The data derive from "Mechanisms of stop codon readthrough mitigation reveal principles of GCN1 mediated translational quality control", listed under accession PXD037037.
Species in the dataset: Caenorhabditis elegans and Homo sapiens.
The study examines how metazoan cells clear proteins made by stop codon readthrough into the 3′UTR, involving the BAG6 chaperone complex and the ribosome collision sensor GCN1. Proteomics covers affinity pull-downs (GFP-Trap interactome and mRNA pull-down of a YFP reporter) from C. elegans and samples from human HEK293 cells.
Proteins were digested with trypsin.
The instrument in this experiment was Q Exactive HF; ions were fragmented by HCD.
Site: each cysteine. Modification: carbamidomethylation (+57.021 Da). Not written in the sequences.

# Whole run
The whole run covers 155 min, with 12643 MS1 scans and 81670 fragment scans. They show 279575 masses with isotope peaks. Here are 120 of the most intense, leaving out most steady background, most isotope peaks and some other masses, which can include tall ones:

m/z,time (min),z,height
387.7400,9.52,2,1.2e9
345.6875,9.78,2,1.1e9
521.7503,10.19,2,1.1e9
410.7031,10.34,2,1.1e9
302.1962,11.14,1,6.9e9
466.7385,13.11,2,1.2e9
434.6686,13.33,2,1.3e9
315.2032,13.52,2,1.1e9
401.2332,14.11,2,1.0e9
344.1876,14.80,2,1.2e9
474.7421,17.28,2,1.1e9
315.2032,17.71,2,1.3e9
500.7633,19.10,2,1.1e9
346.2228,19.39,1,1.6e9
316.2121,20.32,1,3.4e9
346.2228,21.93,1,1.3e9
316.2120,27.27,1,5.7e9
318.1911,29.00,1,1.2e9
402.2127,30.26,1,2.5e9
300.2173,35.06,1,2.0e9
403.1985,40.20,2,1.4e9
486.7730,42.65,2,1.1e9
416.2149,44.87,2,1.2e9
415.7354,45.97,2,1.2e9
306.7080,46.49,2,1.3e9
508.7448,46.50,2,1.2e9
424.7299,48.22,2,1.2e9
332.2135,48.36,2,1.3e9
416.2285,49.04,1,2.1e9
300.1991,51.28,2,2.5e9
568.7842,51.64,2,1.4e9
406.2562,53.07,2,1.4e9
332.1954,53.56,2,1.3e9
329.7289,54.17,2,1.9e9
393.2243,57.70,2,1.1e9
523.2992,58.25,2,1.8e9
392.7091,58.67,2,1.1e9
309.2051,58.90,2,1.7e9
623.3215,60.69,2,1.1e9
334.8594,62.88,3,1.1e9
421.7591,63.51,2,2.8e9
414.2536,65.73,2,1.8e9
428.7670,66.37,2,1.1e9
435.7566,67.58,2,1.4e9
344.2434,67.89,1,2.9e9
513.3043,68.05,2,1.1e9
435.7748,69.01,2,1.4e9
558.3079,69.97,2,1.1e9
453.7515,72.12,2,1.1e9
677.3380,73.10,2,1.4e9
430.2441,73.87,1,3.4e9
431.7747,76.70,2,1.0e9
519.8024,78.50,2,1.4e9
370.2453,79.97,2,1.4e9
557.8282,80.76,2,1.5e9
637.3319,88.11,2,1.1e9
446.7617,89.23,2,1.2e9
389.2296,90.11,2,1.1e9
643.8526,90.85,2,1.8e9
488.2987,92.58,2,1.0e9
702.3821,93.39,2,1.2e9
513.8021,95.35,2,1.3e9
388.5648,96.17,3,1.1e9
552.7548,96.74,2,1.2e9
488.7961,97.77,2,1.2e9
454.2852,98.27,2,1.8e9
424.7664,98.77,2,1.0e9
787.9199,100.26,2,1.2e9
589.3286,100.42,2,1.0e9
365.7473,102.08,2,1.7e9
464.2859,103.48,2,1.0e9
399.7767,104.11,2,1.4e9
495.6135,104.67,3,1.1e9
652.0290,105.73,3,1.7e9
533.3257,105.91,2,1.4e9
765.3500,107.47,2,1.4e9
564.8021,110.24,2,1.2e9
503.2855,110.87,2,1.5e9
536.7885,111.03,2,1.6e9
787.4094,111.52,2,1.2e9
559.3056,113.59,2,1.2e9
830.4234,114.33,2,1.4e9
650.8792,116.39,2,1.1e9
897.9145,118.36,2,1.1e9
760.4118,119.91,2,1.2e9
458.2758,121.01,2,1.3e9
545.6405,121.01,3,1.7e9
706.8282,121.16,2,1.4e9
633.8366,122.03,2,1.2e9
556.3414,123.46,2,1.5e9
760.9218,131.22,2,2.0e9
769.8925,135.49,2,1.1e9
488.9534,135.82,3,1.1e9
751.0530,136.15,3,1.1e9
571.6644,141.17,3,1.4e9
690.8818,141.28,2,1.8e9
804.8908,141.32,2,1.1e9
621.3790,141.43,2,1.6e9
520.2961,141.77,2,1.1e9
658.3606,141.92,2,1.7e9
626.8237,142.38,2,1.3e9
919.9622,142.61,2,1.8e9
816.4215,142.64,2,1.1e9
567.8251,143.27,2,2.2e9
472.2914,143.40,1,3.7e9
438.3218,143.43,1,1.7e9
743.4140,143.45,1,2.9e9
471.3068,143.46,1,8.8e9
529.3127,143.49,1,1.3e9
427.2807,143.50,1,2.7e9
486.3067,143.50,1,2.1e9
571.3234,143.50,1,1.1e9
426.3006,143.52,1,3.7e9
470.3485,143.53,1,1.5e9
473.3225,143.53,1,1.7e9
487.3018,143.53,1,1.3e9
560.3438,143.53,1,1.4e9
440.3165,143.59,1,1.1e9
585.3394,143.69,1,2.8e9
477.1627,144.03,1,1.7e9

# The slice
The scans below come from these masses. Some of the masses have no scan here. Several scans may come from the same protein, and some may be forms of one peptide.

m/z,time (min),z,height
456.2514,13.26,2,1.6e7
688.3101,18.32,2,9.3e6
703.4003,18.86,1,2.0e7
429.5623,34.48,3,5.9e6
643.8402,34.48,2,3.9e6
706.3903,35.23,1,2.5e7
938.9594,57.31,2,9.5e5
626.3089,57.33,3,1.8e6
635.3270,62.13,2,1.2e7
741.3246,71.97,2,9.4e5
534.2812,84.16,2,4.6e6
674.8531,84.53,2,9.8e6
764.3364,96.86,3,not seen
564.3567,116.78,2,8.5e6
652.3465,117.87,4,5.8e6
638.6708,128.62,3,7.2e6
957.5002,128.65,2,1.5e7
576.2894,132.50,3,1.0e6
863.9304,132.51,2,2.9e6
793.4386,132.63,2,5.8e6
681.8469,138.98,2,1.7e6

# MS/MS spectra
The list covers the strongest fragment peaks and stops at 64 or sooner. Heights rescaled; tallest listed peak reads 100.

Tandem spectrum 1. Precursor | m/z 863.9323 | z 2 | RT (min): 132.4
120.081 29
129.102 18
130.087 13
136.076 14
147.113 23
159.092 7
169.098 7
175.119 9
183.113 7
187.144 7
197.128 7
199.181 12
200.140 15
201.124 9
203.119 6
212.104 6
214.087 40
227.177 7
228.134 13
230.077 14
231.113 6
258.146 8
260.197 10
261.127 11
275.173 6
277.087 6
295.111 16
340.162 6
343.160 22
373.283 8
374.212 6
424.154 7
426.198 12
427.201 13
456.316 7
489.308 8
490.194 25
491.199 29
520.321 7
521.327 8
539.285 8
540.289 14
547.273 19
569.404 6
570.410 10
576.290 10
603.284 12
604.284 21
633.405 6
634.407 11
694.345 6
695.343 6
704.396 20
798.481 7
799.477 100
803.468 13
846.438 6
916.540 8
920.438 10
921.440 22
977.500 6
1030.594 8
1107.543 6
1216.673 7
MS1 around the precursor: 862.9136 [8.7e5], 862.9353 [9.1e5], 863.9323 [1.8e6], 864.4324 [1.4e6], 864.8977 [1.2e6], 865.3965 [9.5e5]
Identified fragments: 147.113 (y1 +K), 275.173 (y2 +Q), 489.308 (y4 +TL), 704.396 (y6 +SQ), 803.468 (y7 +V), 916.540 (y8 +L), 1030.594 (y9 +N), 1216.673 (y10 +W), 295.111 (b2 +FM(+15.99)), 424.154 (b3 +E), 129.102 (y1-H2O), 130.087 (y1-NH3), 258.146 (y2-NH3), 231.113 (b2-CH4SO), 120.081 (immonium F), 159.092 (immonium W)
Suggested sequence: FM(+15.99)ESWNLVSQTLQK 99%

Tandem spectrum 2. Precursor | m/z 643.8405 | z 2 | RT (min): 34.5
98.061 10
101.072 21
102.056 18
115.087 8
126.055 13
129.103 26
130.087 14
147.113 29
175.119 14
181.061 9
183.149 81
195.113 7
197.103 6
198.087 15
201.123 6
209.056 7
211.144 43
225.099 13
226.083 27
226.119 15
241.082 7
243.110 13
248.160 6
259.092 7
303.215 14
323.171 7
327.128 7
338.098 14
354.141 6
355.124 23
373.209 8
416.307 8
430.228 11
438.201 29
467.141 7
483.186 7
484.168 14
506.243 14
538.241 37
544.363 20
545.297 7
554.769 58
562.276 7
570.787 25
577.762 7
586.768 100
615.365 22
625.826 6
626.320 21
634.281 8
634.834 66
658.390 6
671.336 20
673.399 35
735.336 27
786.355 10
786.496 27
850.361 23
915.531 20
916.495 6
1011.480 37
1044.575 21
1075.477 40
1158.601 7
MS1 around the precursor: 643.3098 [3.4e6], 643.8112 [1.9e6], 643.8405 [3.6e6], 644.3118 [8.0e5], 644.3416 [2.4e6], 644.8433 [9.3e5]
Identified fragments: 147.113 (y1 +K), 303.215 (y2 +R), 544.363 (y4 +QI), 673.399 (y5 +E), 786.496 (y6 +L), 915.531 (y7 +E), 1044.575 (y8 +E), 1158.601 (y9 +N), 243.110 (b2 +QN), 570.787 (b9++), 129.103 (y1-H2O), 130.087 (y1-NH3), 225.099 (b2-H2O), 226.083 (b2-NH3), 354.141 (b3-H2O), 355.124 (b3-NH3), 483.186 (b4-H2O), 484.168 (b4-NH3), 562.276 (b9-NH3++), 101.072 (a1), 634.834 (precursor-H2O++), 102.056 (immonium E)
Suggested sequence: QNEELEQIRK 99%

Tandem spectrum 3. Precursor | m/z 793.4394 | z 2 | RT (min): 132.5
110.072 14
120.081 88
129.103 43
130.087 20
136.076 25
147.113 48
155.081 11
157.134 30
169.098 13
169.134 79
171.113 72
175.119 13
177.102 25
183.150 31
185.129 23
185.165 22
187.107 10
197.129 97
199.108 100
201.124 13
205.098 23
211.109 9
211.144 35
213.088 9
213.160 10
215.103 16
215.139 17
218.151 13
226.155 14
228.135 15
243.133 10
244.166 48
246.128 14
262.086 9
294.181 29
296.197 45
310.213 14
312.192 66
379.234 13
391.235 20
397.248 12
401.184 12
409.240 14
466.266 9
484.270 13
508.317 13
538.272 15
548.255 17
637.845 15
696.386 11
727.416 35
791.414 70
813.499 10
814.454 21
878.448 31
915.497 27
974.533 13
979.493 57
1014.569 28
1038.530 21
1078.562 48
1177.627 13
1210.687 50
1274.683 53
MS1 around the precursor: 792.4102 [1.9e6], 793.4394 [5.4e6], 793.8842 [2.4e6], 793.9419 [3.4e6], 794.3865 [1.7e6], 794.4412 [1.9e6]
Identified fragments: 147.113 (y1 +K), 244.166 (y2 +P), 391.235 (y3 +F), 538.272 (y4 +M(+15.99)), 791.414 (y7 +PGV), 878.448 (y8 +S), 979.493 (y9 +T), 1078.562 (y10 +V), 1177.627 (y11 +V), 1274.683 (y12 +P), 637.845 (y12++), 199.108 (b2 +TP), 312.192 (b3 +L), 508.317 (b5 +PV), 129.103 (y1-H2O), 130.087 (y1-NH3), 226.155 (y2-H2O), 727.416 (y7-CH4SO), 915.497 (y9-CH4SO), 1014.569 (y10-CH4SO), 1210.687 (y12-CH4SO), 294.181 (b3-H2O), 171.113 (a2), 155.081 (int. PG), 169.134 (int. PV-CO), 183.150 (int. PL-CO), 197.129 (int. PV), 201.124 (int. VT), 211.144 (int. PL), 296.197 (int. PVV), 310.213 (int. LPV), 397.248 (int. PVVT), 401.184 (int. PGVM(+15.99)), 548.255 (int. PGVM(+15.99)F), 120.081 (immonium F)
Suggested sequence: TPLPVVTSPGVM(+15.99)FPK 99%

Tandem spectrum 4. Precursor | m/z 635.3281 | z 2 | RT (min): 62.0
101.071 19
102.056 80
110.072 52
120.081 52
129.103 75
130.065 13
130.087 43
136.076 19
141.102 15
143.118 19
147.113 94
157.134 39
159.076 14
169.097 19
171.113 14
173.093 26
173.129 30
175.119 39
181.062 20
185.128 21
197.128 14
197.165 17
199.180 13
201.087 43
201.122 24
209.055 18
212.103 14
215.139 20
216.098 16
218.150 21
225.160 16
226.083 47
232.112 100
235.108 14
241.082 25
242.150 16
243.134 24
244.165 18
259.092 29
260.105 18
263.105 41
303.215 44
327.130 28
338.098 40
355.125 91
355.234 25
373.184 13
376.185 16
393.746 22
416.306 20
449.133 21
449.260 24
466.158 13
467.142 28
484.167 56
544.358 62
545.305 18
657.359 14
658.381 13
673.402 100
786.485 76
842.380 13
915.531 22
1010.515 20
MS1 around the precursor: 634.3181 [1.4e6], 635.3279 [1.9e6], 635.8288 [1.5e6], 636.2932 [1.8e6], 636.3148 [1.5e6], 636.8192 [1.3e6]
Relative to scan 2, this peptide measures about 17.02 Da lighter. Shared peaks include that scan's y1, y2, y4, y5, y6 and y7. Shifted by that mass: that scan's b2 to 226.083.
Identified fragments: 147.113 (y1 +K), 303.215 (y2 +R), 544.358 (y4 +QI), 673.402 (y5 +E), 786.485 (y6 +L), 393.746 (y6++), 915.531 (y7 +E), 226.083 (b2 +(-17.03)-QN), 355.125 (b3 +E), 484.167 (b4 +E), 129.103 (y1-H2O), 130.087 (y1-NH3), 449.260 (y7-H2O++), 209.055 (b2-NH3), 338.098 (b3-NH3), 466.158 (b4-H2O), 467.142 (b4-NH3), 327.130 (a3), 215.139 (int. EL-CO), 241.082 (int. EE-H2O), 242.150 (int. QI), 243.134 (int. EL), 259.092 (int. EE), 101.071 (immonium Q), 102.056 (immonium E)
Suggested sequence: (-17.03)-QNEELEQIRK 99%

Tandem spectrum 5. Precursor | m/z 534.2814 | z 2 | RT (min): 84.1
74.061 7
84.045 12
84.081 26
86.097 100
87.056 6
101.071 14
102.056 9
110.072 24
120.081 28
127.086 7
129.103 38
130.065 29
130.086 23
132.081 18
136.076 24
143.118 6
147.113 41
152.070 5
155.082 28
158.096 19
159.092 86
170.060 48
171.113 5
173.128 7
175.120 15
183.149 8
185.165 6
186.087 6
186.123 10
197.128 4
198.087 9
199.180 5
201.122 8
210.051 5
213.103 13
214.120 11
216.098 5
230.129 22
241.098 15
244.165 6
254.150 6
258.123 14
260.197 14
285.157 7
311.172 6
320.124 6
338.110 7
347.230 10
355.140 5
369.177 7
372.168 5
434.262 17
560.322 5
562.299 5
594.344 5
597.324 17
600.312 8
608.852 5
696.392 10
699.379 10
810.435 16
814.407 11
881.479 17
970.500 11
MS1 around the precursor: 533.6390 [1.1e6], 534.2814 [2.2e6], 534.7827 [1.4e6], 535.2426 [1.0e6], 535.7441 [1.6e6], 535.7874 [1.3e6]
Identified fragments: 147.113 (y1 +K), 260.197 (y2 +L), 347.230 (y3 +S), 434.262 (y4 +S), 597.324 (y5 +Y), 696.392 (y6 +V), 810.435 (y7 +N), 881.479 (y8 +A), 258.123 (b2 +WA), 372.168 (b3 +N), 129.103 (y1-H2O), 130.086 (y1-NH3), 355.140 (b3-NH3), 230.129 (a2), 173.128 (int. SL-CO), 186.087 (int. AN), 186.123 (int. NV-CO), 201.122 (int. SL), 214.120 (int. NV), 285.157 (int. ANV), 84.081 (immonium K-NH3), 86.097 (immonium L/I), 87.056 (immonium N), 136.076 (immonium Y), 159.092 (immonium W)
Suggested sequence: WANVYSSLK 99%

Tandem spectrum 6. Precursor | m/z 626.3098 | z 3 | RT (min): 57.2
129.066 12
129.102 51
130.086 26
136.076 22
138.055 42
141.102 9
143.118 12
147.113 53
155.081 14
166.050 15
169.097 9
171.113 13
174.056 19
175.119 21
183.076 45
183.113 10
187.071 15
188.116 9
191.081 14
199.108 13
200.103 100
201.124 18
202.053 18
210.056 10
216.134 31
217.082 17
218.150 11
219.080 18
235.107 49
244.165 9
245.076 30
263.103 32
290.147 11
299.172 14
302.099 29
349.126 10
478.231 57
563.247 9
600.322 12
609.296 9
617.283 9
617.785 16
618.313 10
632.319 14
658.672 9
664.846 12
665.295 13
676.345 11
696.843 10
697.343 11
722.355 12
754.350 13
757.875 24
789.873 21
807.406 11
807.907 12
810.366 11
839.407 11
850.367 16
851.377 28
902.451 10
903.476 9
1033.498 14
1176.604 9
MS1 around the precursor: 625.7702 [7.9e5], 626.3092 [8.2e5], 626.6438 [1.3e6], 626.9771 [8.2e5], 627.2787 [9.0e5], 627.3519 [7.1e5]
Identified fragments: 147.113 (y1 +K), 1176.604 (y10), 632.319 (y11++ +S), 696.843 (y12++ +E), 754.350 (y13++ +D), 789.873 (y14++ +A), 839.407 (y15++ +V), 200.103 (b2 +AQ), 299.172 (b3 +V), 129.102 (y1-H2O), 130.086 (y1-NH3), 600.322 (y11-CH4SO++), 664.846 (y12-CH4SO++), 722.355 (y13-CH4SO++), 757.875 (y14-CH4SO++), 807.406 (y15-CH4SO++), 183.076 (b2-NH3), 697.343 (y12++ iso1), 807.907 (y15-CH4SO++ iso1)
Suggested sequence: AQVADESGEEGQRLM(+15.99)LK 90%

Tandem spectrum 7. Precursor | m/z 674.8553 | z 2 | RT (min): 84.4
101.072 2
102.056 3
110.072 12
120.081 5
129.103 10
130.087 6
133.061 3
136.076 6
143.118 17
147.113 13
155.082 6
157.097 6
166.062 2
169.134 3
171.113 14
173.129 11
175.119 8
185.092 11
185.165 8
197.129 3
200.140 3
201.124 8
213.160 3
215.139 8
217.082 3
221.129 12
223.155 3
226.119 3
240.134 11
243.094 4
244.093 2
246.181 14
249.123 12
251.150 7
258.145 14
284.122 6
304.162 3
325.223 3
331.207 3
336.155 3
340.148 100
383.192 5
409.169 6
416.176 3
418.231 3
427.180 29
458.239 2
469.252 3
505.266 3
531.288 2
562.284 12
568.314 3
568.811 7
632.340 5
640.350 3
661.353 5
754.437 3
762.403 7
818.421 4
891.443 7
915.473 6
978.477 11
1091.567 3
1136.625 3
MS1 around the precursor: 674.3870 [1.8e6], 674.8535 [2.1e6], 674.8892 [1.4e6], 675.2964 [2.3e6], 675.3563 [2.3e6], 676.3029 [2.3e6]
Identified fragments: 147.113 (y1 +K), 246.181 (y2 +V), 418.231 (y4 +GD), 505.266 (y5 +S), 562.284 (y6 +G), 661.353 (y7 +V), 762.403 (y8 +T), 891.443 (y9 +E), 978.477 (y10 +S), 1091.567 (y11 +L), 171.113 (b2 +GL), 258.145 (b3 +S), 129.103 (y1-H2O), 130.087 (y1-NH3), 240.134 (b3-H2O), 143.118 (a2), 102.056 (immonium E)
Suggested sequence: GLSLSETVGSGDVK 99%

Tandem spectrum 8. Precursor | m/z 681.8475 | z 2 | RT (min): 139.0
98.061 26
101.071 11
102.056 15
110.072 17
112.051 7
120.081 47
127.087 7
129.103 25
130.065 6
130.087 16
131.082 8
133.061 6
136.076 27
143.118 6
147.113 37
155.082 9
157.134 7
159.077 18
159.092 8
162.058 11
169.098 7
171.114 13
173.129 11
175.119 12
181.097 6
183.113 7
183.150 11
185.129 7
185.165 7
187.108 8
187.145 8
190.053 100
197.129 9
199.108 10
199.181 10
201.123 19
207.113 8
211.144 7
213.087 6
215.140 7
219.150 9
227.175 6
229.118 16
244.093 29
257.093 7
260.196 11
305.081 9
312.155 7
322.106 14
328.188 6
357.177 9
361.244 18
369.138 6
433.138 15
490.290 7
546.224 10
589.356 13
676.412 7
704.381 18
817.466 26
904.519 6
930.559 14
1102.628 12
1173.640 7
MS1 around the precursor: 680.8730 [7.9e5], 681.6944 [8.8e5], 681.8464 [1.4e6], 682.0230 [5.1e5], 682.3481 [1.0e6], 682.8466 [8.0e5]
Identified fragments: 147.113 (y1 +K), 260.196 (y2 +L), 361.244 (y3 +T), 490.290 (y4 +E), 589.356 (y5 +V), 704.381 (y6 +D), 817.466 (y7 +L), 930.559 (y8 +L), 1173.640 (y10 +DQ), 190.053 (b1 +(+42.01)-M(+15.99)), 305.081 (b2 +D), 433.138 (b3 +Q), 546.224 (b4 +L), 129.103 (y1-H2O), 130.087 (y1-NH3), 369.138 (b3-CH4SO), 162.058 (a1), 328.188 (int. LDV), 357.177 (int. DQL), 101.071 (immonium Q), 102.056 (immonium E)
Suggested sequence: (+42.01)-M(+15.99)DQLLDVETLK 99%

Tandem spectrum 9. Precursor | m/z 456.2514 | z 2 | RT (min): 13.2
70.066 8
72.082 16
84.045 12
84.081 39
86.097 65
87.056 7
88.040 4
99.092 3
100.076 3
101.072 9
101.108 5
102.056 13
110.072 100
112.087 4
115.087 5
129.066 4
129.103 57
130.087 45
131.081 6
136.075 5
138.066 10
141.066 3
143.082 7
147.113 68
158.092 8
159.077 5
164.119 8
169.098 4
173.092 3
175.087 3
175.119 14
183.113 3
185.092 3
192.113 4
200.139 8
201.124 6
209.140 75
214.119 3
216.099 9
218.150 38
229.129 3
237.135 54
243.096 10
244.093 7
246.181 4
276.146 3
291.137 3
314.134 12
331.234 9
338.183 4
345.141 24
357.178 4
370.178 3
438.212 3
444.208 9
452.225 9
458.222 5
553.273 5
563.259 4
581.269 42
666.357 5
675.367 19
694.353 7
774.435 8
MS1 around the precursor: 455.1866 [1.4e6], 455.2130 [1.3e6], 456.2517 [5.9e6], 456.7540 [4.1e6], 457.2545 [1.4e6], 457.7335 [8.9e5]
Identified fragments: 147.113 (y1 +K), 218.150 (y2 +A), 331.234 (y3 +I), 675.367 (y6 +TNE), 774.435 (y7 +V), 237.135 (b2 +HV), 338.183 (b3 +T), 452.225 (b4 +N), 581.269 (b5 +E), 291.137 (b5++), 694.353 (b6 +I), 129.103 (y1-H2O), 130.087 (y1-NH3), 200.139 (y2-H2O), 201.124 (y2-NH3), 563.259 (b5-H2O), 209.140 (a2), 553.273 (a5), 666.357 (a6), 216.099 (int. TN), 244.093 (int. NE), 345.141 (int. TNE), 357.178 (int. NEI), 444.208 (int. VTNE), 458.222 (int. TNEI), 72.082 (immonium V), 84.045 (immonium E-H2O), 84.081 (immonium K-NH3), 86.097 (immonium L/I), 87.056 (immonium N), 101.108 (immonium K), 102.056 (immonium E), 110.072 (immonium H)
Suggested sequence: HVTNEIAK 99%

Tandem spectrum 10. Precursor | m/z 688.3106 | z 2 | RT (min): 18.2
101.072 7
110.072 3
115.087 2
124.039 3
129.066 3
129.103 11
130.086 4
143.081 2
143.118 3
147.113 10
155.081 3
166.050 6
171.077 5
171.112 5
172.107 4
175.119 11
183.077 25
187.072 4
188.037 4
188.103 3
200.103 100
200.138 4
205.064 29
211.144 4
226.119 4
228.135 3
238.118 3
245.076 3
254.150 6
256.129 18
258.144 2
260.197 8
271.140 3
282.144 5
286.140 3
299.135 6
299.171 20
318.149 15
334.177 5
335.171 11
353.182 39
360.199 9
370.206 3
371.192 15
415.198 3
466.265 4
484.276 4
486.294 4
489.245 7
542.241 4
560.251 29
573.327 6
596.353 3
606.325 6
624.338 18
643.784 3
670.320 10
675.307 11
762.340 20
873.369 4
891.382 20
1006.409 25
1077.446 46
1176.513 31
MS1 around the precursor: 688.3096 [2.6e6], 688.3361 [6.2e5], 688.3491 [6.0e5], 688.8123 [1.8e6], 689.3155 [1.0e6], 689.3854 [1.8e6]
Compared with scan 6, this peptide measures about 501.30 Da lighter. Shared peaks include scan 6's b2 and b3. Shifted by that mass: that scan's y10 to 675.307 (y6 here).
Identified fragments: 175.119 (y1 +R), 360.199 (y3 +GQ), 489.245 (y4 +E), 675.307 (y6 +GE), 762.340 (y7 +S), 891.382 (y8 +E), 1006.409 (y9 +D), 1077.446 (y10 +A), 1176.513 (y11 +V), 200.103 (b2 +AQ), 299.171 (b3 +V), 370.206 (b4 +A), 873.369 (y8-H2O), 643.784 (y12-H2O++), 183.077 (b2-NH3), 282.144 (b3-NH3), 353.182 (b4-NH3), 172.107 (a2), 143.118 (int. VA-CO), 171.112 (int. VA), 187.072 (int. AD), 200.138 (int. QV-CO), 228.135 (int. QV), 245.076 (int. DE), 286.140 (int. VAD), 101.072 (immonium Q)
Suggested sequence: AQVADESGEEGQR 99%

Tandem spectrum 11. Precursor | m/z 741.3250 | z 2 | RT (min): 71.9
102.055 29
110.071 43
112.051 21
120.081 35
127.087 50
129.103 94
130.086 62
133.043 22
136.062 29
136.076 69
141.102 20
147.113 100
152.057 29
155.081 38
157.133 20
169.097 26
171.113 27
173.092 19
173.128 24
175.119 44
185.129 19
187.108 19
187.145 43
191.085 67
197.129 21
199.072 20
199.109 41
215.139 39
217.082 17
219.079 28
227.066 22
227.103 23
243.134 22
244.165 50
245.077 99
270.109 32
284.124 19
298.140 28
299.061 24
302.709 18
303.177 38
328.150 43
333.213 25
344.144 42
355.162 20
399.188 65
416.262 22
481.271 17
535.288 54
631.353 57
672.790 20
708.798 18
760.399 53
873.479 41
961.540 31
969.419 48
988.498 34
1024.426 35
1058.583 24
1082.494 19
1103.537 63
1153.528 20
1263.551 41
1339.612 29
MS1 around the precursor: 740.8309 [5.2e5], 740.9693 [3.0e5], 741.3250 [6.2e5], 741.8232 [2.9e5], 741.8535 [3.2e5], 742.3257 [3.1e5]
Identified fragments: 175.119 (y1 +R), 303.177 (y3 +GA), 416.262 (y4 +L), 631.353 (y6 +SQ), 760.399 (y7 +E), 873.479 (y8 +L), 988.498 (y9 +D), 1103.537 (y10 +D), 1263.551 (y11 +C), 219.079 (b2 +M(+15.99)A), 155.081 (b2-CH4SO), 191.085 (a2), 344.144 (int. DDL), 102.055 (immonium E), 133.043 (immonium C(cam))
Suggested sequence: M(+15.99)ACDDLESQLGAR 99%

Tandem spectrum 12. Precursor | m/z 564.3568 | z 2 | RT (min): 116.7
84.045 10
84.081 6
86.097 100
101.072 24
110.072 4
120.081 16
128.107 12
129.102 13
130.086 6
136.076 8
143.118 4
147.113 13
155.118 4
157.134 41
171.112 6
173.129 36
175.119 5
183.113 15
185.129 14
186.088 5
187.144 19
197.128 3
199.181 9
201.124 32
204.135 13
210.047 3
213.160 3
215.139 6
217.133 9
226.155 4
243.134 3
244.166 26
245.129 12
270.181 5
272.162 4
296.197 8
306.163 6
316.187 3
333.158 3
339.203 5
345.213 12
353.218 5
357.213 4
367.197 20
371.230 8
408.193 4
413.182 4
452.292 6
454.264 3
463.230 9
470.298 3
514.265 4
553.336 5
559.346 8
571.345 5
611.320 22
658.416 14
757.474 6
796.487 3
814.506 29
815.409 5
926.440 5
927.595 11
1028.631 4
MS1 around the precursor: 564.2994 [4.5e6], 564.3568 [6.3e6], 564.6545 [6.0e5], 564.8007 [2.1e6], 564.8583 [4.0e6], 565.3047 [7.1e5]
Identified fragments: 147.113 (y1 +K), 244.166 (y2 +P), 345.213 (y3 +T), 559.346 (y5 +TL), 658.416 (y6 +V), 757.474 (y7 +V), 814.506 (y8 +G), 927.595 (y9 +I), 1028.631 (y10 +T), 201.124 (b2 +VT), 371.230 (b4 +IG), 470.298 (b5 +V), 129.102 (y1-H2O), 130.086 (y1-NH3), 226.155 (y2-H2O), 796.487 (y8-H2O), 183.113 (b2-H2O), 296.197 (b3-H2O), 353.218 (b4-H2O), 452.292 (b5-H2O), 173.129 (a2), 143.118 (int. IG-CO), 171.112 (int. IG), 187.144 (int. TI-CO), 197.128 (int. TI-H2O), 215.139 (int. TI), 270.181 (int. IGV), 272.162 (int. TIG), 316.187 (int. TLT), 357.213 (int. GVVT), 84.081 (immonium K-NH3), 86.097 (immonium L/I)
Suggested sequence: VTIGVVTLTPK 99%

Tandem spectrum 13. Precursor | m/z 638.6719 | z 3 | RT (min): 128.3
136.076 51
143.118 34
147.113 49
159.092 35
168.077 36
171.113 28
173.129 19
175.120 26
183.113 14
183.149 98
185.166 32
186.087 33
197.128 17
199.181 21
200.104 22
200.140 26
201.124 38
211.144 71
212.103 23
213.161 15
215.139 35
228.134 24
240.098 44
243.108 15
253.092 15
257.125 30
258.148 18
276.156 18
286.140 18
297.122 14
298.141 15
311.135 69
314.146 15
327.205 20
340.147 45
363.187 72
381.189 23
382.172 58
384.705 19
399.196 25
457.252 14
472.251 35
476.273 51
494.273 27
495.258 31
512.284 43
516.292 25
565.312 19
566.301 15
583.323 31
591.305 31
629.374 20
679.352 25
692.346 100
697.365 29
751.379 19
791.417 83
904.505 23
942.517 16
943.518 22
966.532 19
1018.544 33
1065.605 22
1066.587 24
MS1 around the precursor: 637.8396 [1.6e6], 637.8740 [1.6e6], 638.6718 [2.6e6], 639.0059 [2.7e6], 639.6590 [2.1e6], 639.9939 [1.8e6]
Identified fragments: 147.113 (y1 +K), 276.156 (y2 +E), 363.187 (y3 +S), 476.273 (y4 +I), 591.305 (y5 +D), 692.346 (y6 +T), 791.417 (y7 +V), 904.505 (y8 +L), 1018.544 (y9 +N), 257.125 (b2 +QQ), 399.196 (b4 +AA), 512.284 (b5 +L), 583.323 (b6 +A), 697.365 (b7 +N), 258.148 (y2-H2O), 240.098 (b2-NH3), 311.135 (b3-NH3), 381.189 (b4-H2O), 382.172 (b4-NH3), 494.273 (b5-H2O), 495.258 (b5-NH3), 565.312 (b6-H2O), 679.352 (b7-H2O), 751.379 (b8-NH3), 173.129 (int. VT-CO), 183.113 (int. VT-H2O), 185.166 (int. LV-CO), 186.087 (int. AN), 200.104 (int. QA), 200.140 (int. NL-CO), 201.124 (int. VT), 213.161 (int. LV), 228.134 (int. NL), 243.108 (int. QN), 314.146 (int. NAQ), 327.205 (int. NLV)
Suggested sequence: QQAALANAQNLVTDISEK 99%

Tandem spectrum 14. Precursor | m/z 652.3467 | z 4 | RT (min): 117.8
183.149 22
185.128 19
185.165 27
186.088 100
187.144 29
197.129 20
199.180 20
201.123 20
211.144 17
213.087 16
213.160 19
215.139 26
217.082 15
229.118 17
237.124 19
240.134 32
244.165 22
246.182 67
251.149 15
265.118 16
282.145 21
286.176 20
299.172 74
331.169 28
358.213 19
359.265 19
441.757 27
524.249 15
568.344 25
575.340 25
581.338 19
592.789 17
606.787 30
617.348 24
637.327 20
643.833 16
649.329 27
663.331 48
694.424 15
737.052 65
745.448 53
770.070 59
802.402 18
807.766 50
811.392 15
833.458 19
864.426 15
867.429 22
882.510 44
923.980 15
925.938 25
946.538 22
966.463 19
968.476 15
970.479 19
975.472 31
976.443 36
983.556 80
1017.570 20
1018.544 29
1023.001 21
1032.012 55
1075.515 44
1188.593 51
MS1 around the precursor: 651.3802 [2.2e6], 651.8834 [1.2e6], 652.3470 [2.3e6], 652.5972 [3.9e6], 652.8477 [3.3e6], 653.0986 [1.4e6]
Identified fragments: 246.182 (y2 +VK), 359.265 (y3 +I), 575.340 (y5 +SE), 745.448 (y7 +GI), 882.510 (y8 +H), 441.757 (y8++), 983.556 (y9 +T), 617.348 (y11++ +HL), 864.426 (y15++), 970.479 (y17++ +PD), 737.052 (y19+++ +LR), 770.070 (y20+++ +V), 807.766 (y21+++ +L), 186.088 (b2 +NA), 299.172 (b3 +L), 282.145 (b3-NH3)
Suggested sequence: NALVLRPDYESDHLTHGISEIVK 99%

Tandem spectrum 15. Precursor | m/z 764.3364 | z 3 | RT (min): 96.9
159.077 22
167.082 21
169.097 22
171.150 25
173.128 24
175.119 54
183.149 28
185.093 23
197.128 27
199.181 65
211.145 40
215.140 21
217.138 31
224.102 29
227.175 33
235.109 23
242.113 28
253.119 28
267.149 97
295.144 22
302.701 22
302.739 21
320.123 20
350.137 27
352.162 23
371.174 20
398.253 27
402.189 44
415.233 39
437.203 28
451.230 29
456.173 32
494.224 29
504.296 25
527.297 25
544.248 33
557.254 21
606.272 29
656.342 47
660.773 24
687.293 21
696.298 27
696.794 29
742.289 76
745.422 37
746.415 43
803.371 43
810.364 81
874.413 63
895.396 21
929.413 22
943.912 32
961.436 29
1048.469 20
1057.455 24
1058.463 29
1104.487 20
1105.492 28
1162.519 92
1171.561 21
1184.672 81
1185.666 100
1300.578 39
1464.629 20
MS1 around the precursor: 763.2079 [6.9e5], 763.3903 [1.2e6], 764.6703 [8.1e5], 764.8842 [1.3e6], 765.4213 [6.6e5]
Identified fragments: 253.119 (y2 +FS), 437.203 (y4 +PS), 494.224 (y5 +G), 398.253 (b3 +RLQ), 527.297 (b4 +E), 656.342 (b5 +E), 803.371 (b6 +M(+15.99)), 402.189 (b6++), 874.413 (b7 +A), 961.436 (b8 +S), 1048.469 (b9 +S), 1105.492 (b10 +G), 1162.519 (b11 +G), 1464.629 (b15), 235.109 (y2-H2O), 544.248 (b10-H2O++), 224.102 (int. GPS-H2O), 242.113 (int. GPS)
Suggested sequence: RLQEEM(+15.99)ASSGGMGGGFGQGPSFS at M+1 99%

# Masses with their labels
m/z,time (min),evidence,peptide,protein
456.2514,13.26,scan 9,HVTNEIAK,C33C12.4
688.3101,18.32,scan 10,AQVADESGEEGQR,pmp-1
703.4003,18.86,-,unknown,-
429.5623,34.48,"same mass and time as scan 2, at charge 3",QNEELEQIRK,mup-2
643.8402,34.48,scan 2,QNEELEQIRK,mup-2
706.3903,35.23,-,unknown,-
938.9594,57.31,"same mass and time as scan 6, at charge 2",AQVADESGEEGQRLM(+15.99)LK,pmp-1
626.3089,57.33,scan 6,AQVADESGEEGQRLM(+15.99)LK,pmp-1
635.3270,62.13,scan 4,(-17.03)-QNEELEQIRK,mup-2
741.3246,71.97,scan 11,M(+15.99)ACDDLESQLGAR,C33C12.4
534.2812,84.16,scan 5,WANVYSSLK,Choline/carnitine acyltransferase domain-containing protein (Q17499)
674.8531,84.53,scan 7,GLSLSETVGSGDVK,pmp-1
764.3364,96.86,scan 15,RLQEEM(+15.99)ASSGGMGGGFGQGPSFS at M+1,tin-13
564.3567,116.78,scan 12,VTIGVVTLTPK,Protein F37C4.5 (O76449)
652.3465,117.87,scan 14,NALVLRPDYESDHLTHGISEIVK,fecl-1
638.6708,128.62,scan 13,QQAALANAQNLVTDISEK,tin-13
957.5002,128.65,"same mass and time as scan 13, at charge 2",QQAALANAQNLVTDISEK,tin-13
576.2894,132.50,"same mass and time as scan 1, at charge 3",FM(+15.99)ESWNLVSQTLQK,tin-13
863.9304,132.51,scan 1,FM(+15.99)ESWNLVSQTLQK,tin-13
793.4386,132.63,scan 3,TPLPVVTSPGVM(+15.99)FPK,Choline/carnitine acyltransferase domain-containing protein (Q17499)
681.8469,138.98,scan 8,(+42.01)-M(+15.99)DQLLDVETLK,tin-13

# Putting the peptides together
- Scans 1, 8, 13 and 15: 4 peptides of Mitochondrial import inner membrane translocase subunit tim-13 (tin-13, O45319). These scans cover residues 1-11, 27-44 and 72-108 of its 108 residues.
- Scans 3 and 5: 2 peptides of Choline/carnitine acyltransferase domain-containing protein (B0395.3, Q17499). These scans cover residues 97-111 and 244-252 of its 614 residues.
- Scans 6, 7 and 10: 3 peptides of ABC transporter domain-containing protein (pmp-1, Q18597). These scans cover residues 46-59 and 417-433 of its 665 residues.
- Scans 9 and 11: 2 peptides of Conserved secreted protein (C33C12.4, O16576). These scans cover residues 63-75 and 81-88 of its 156 residues.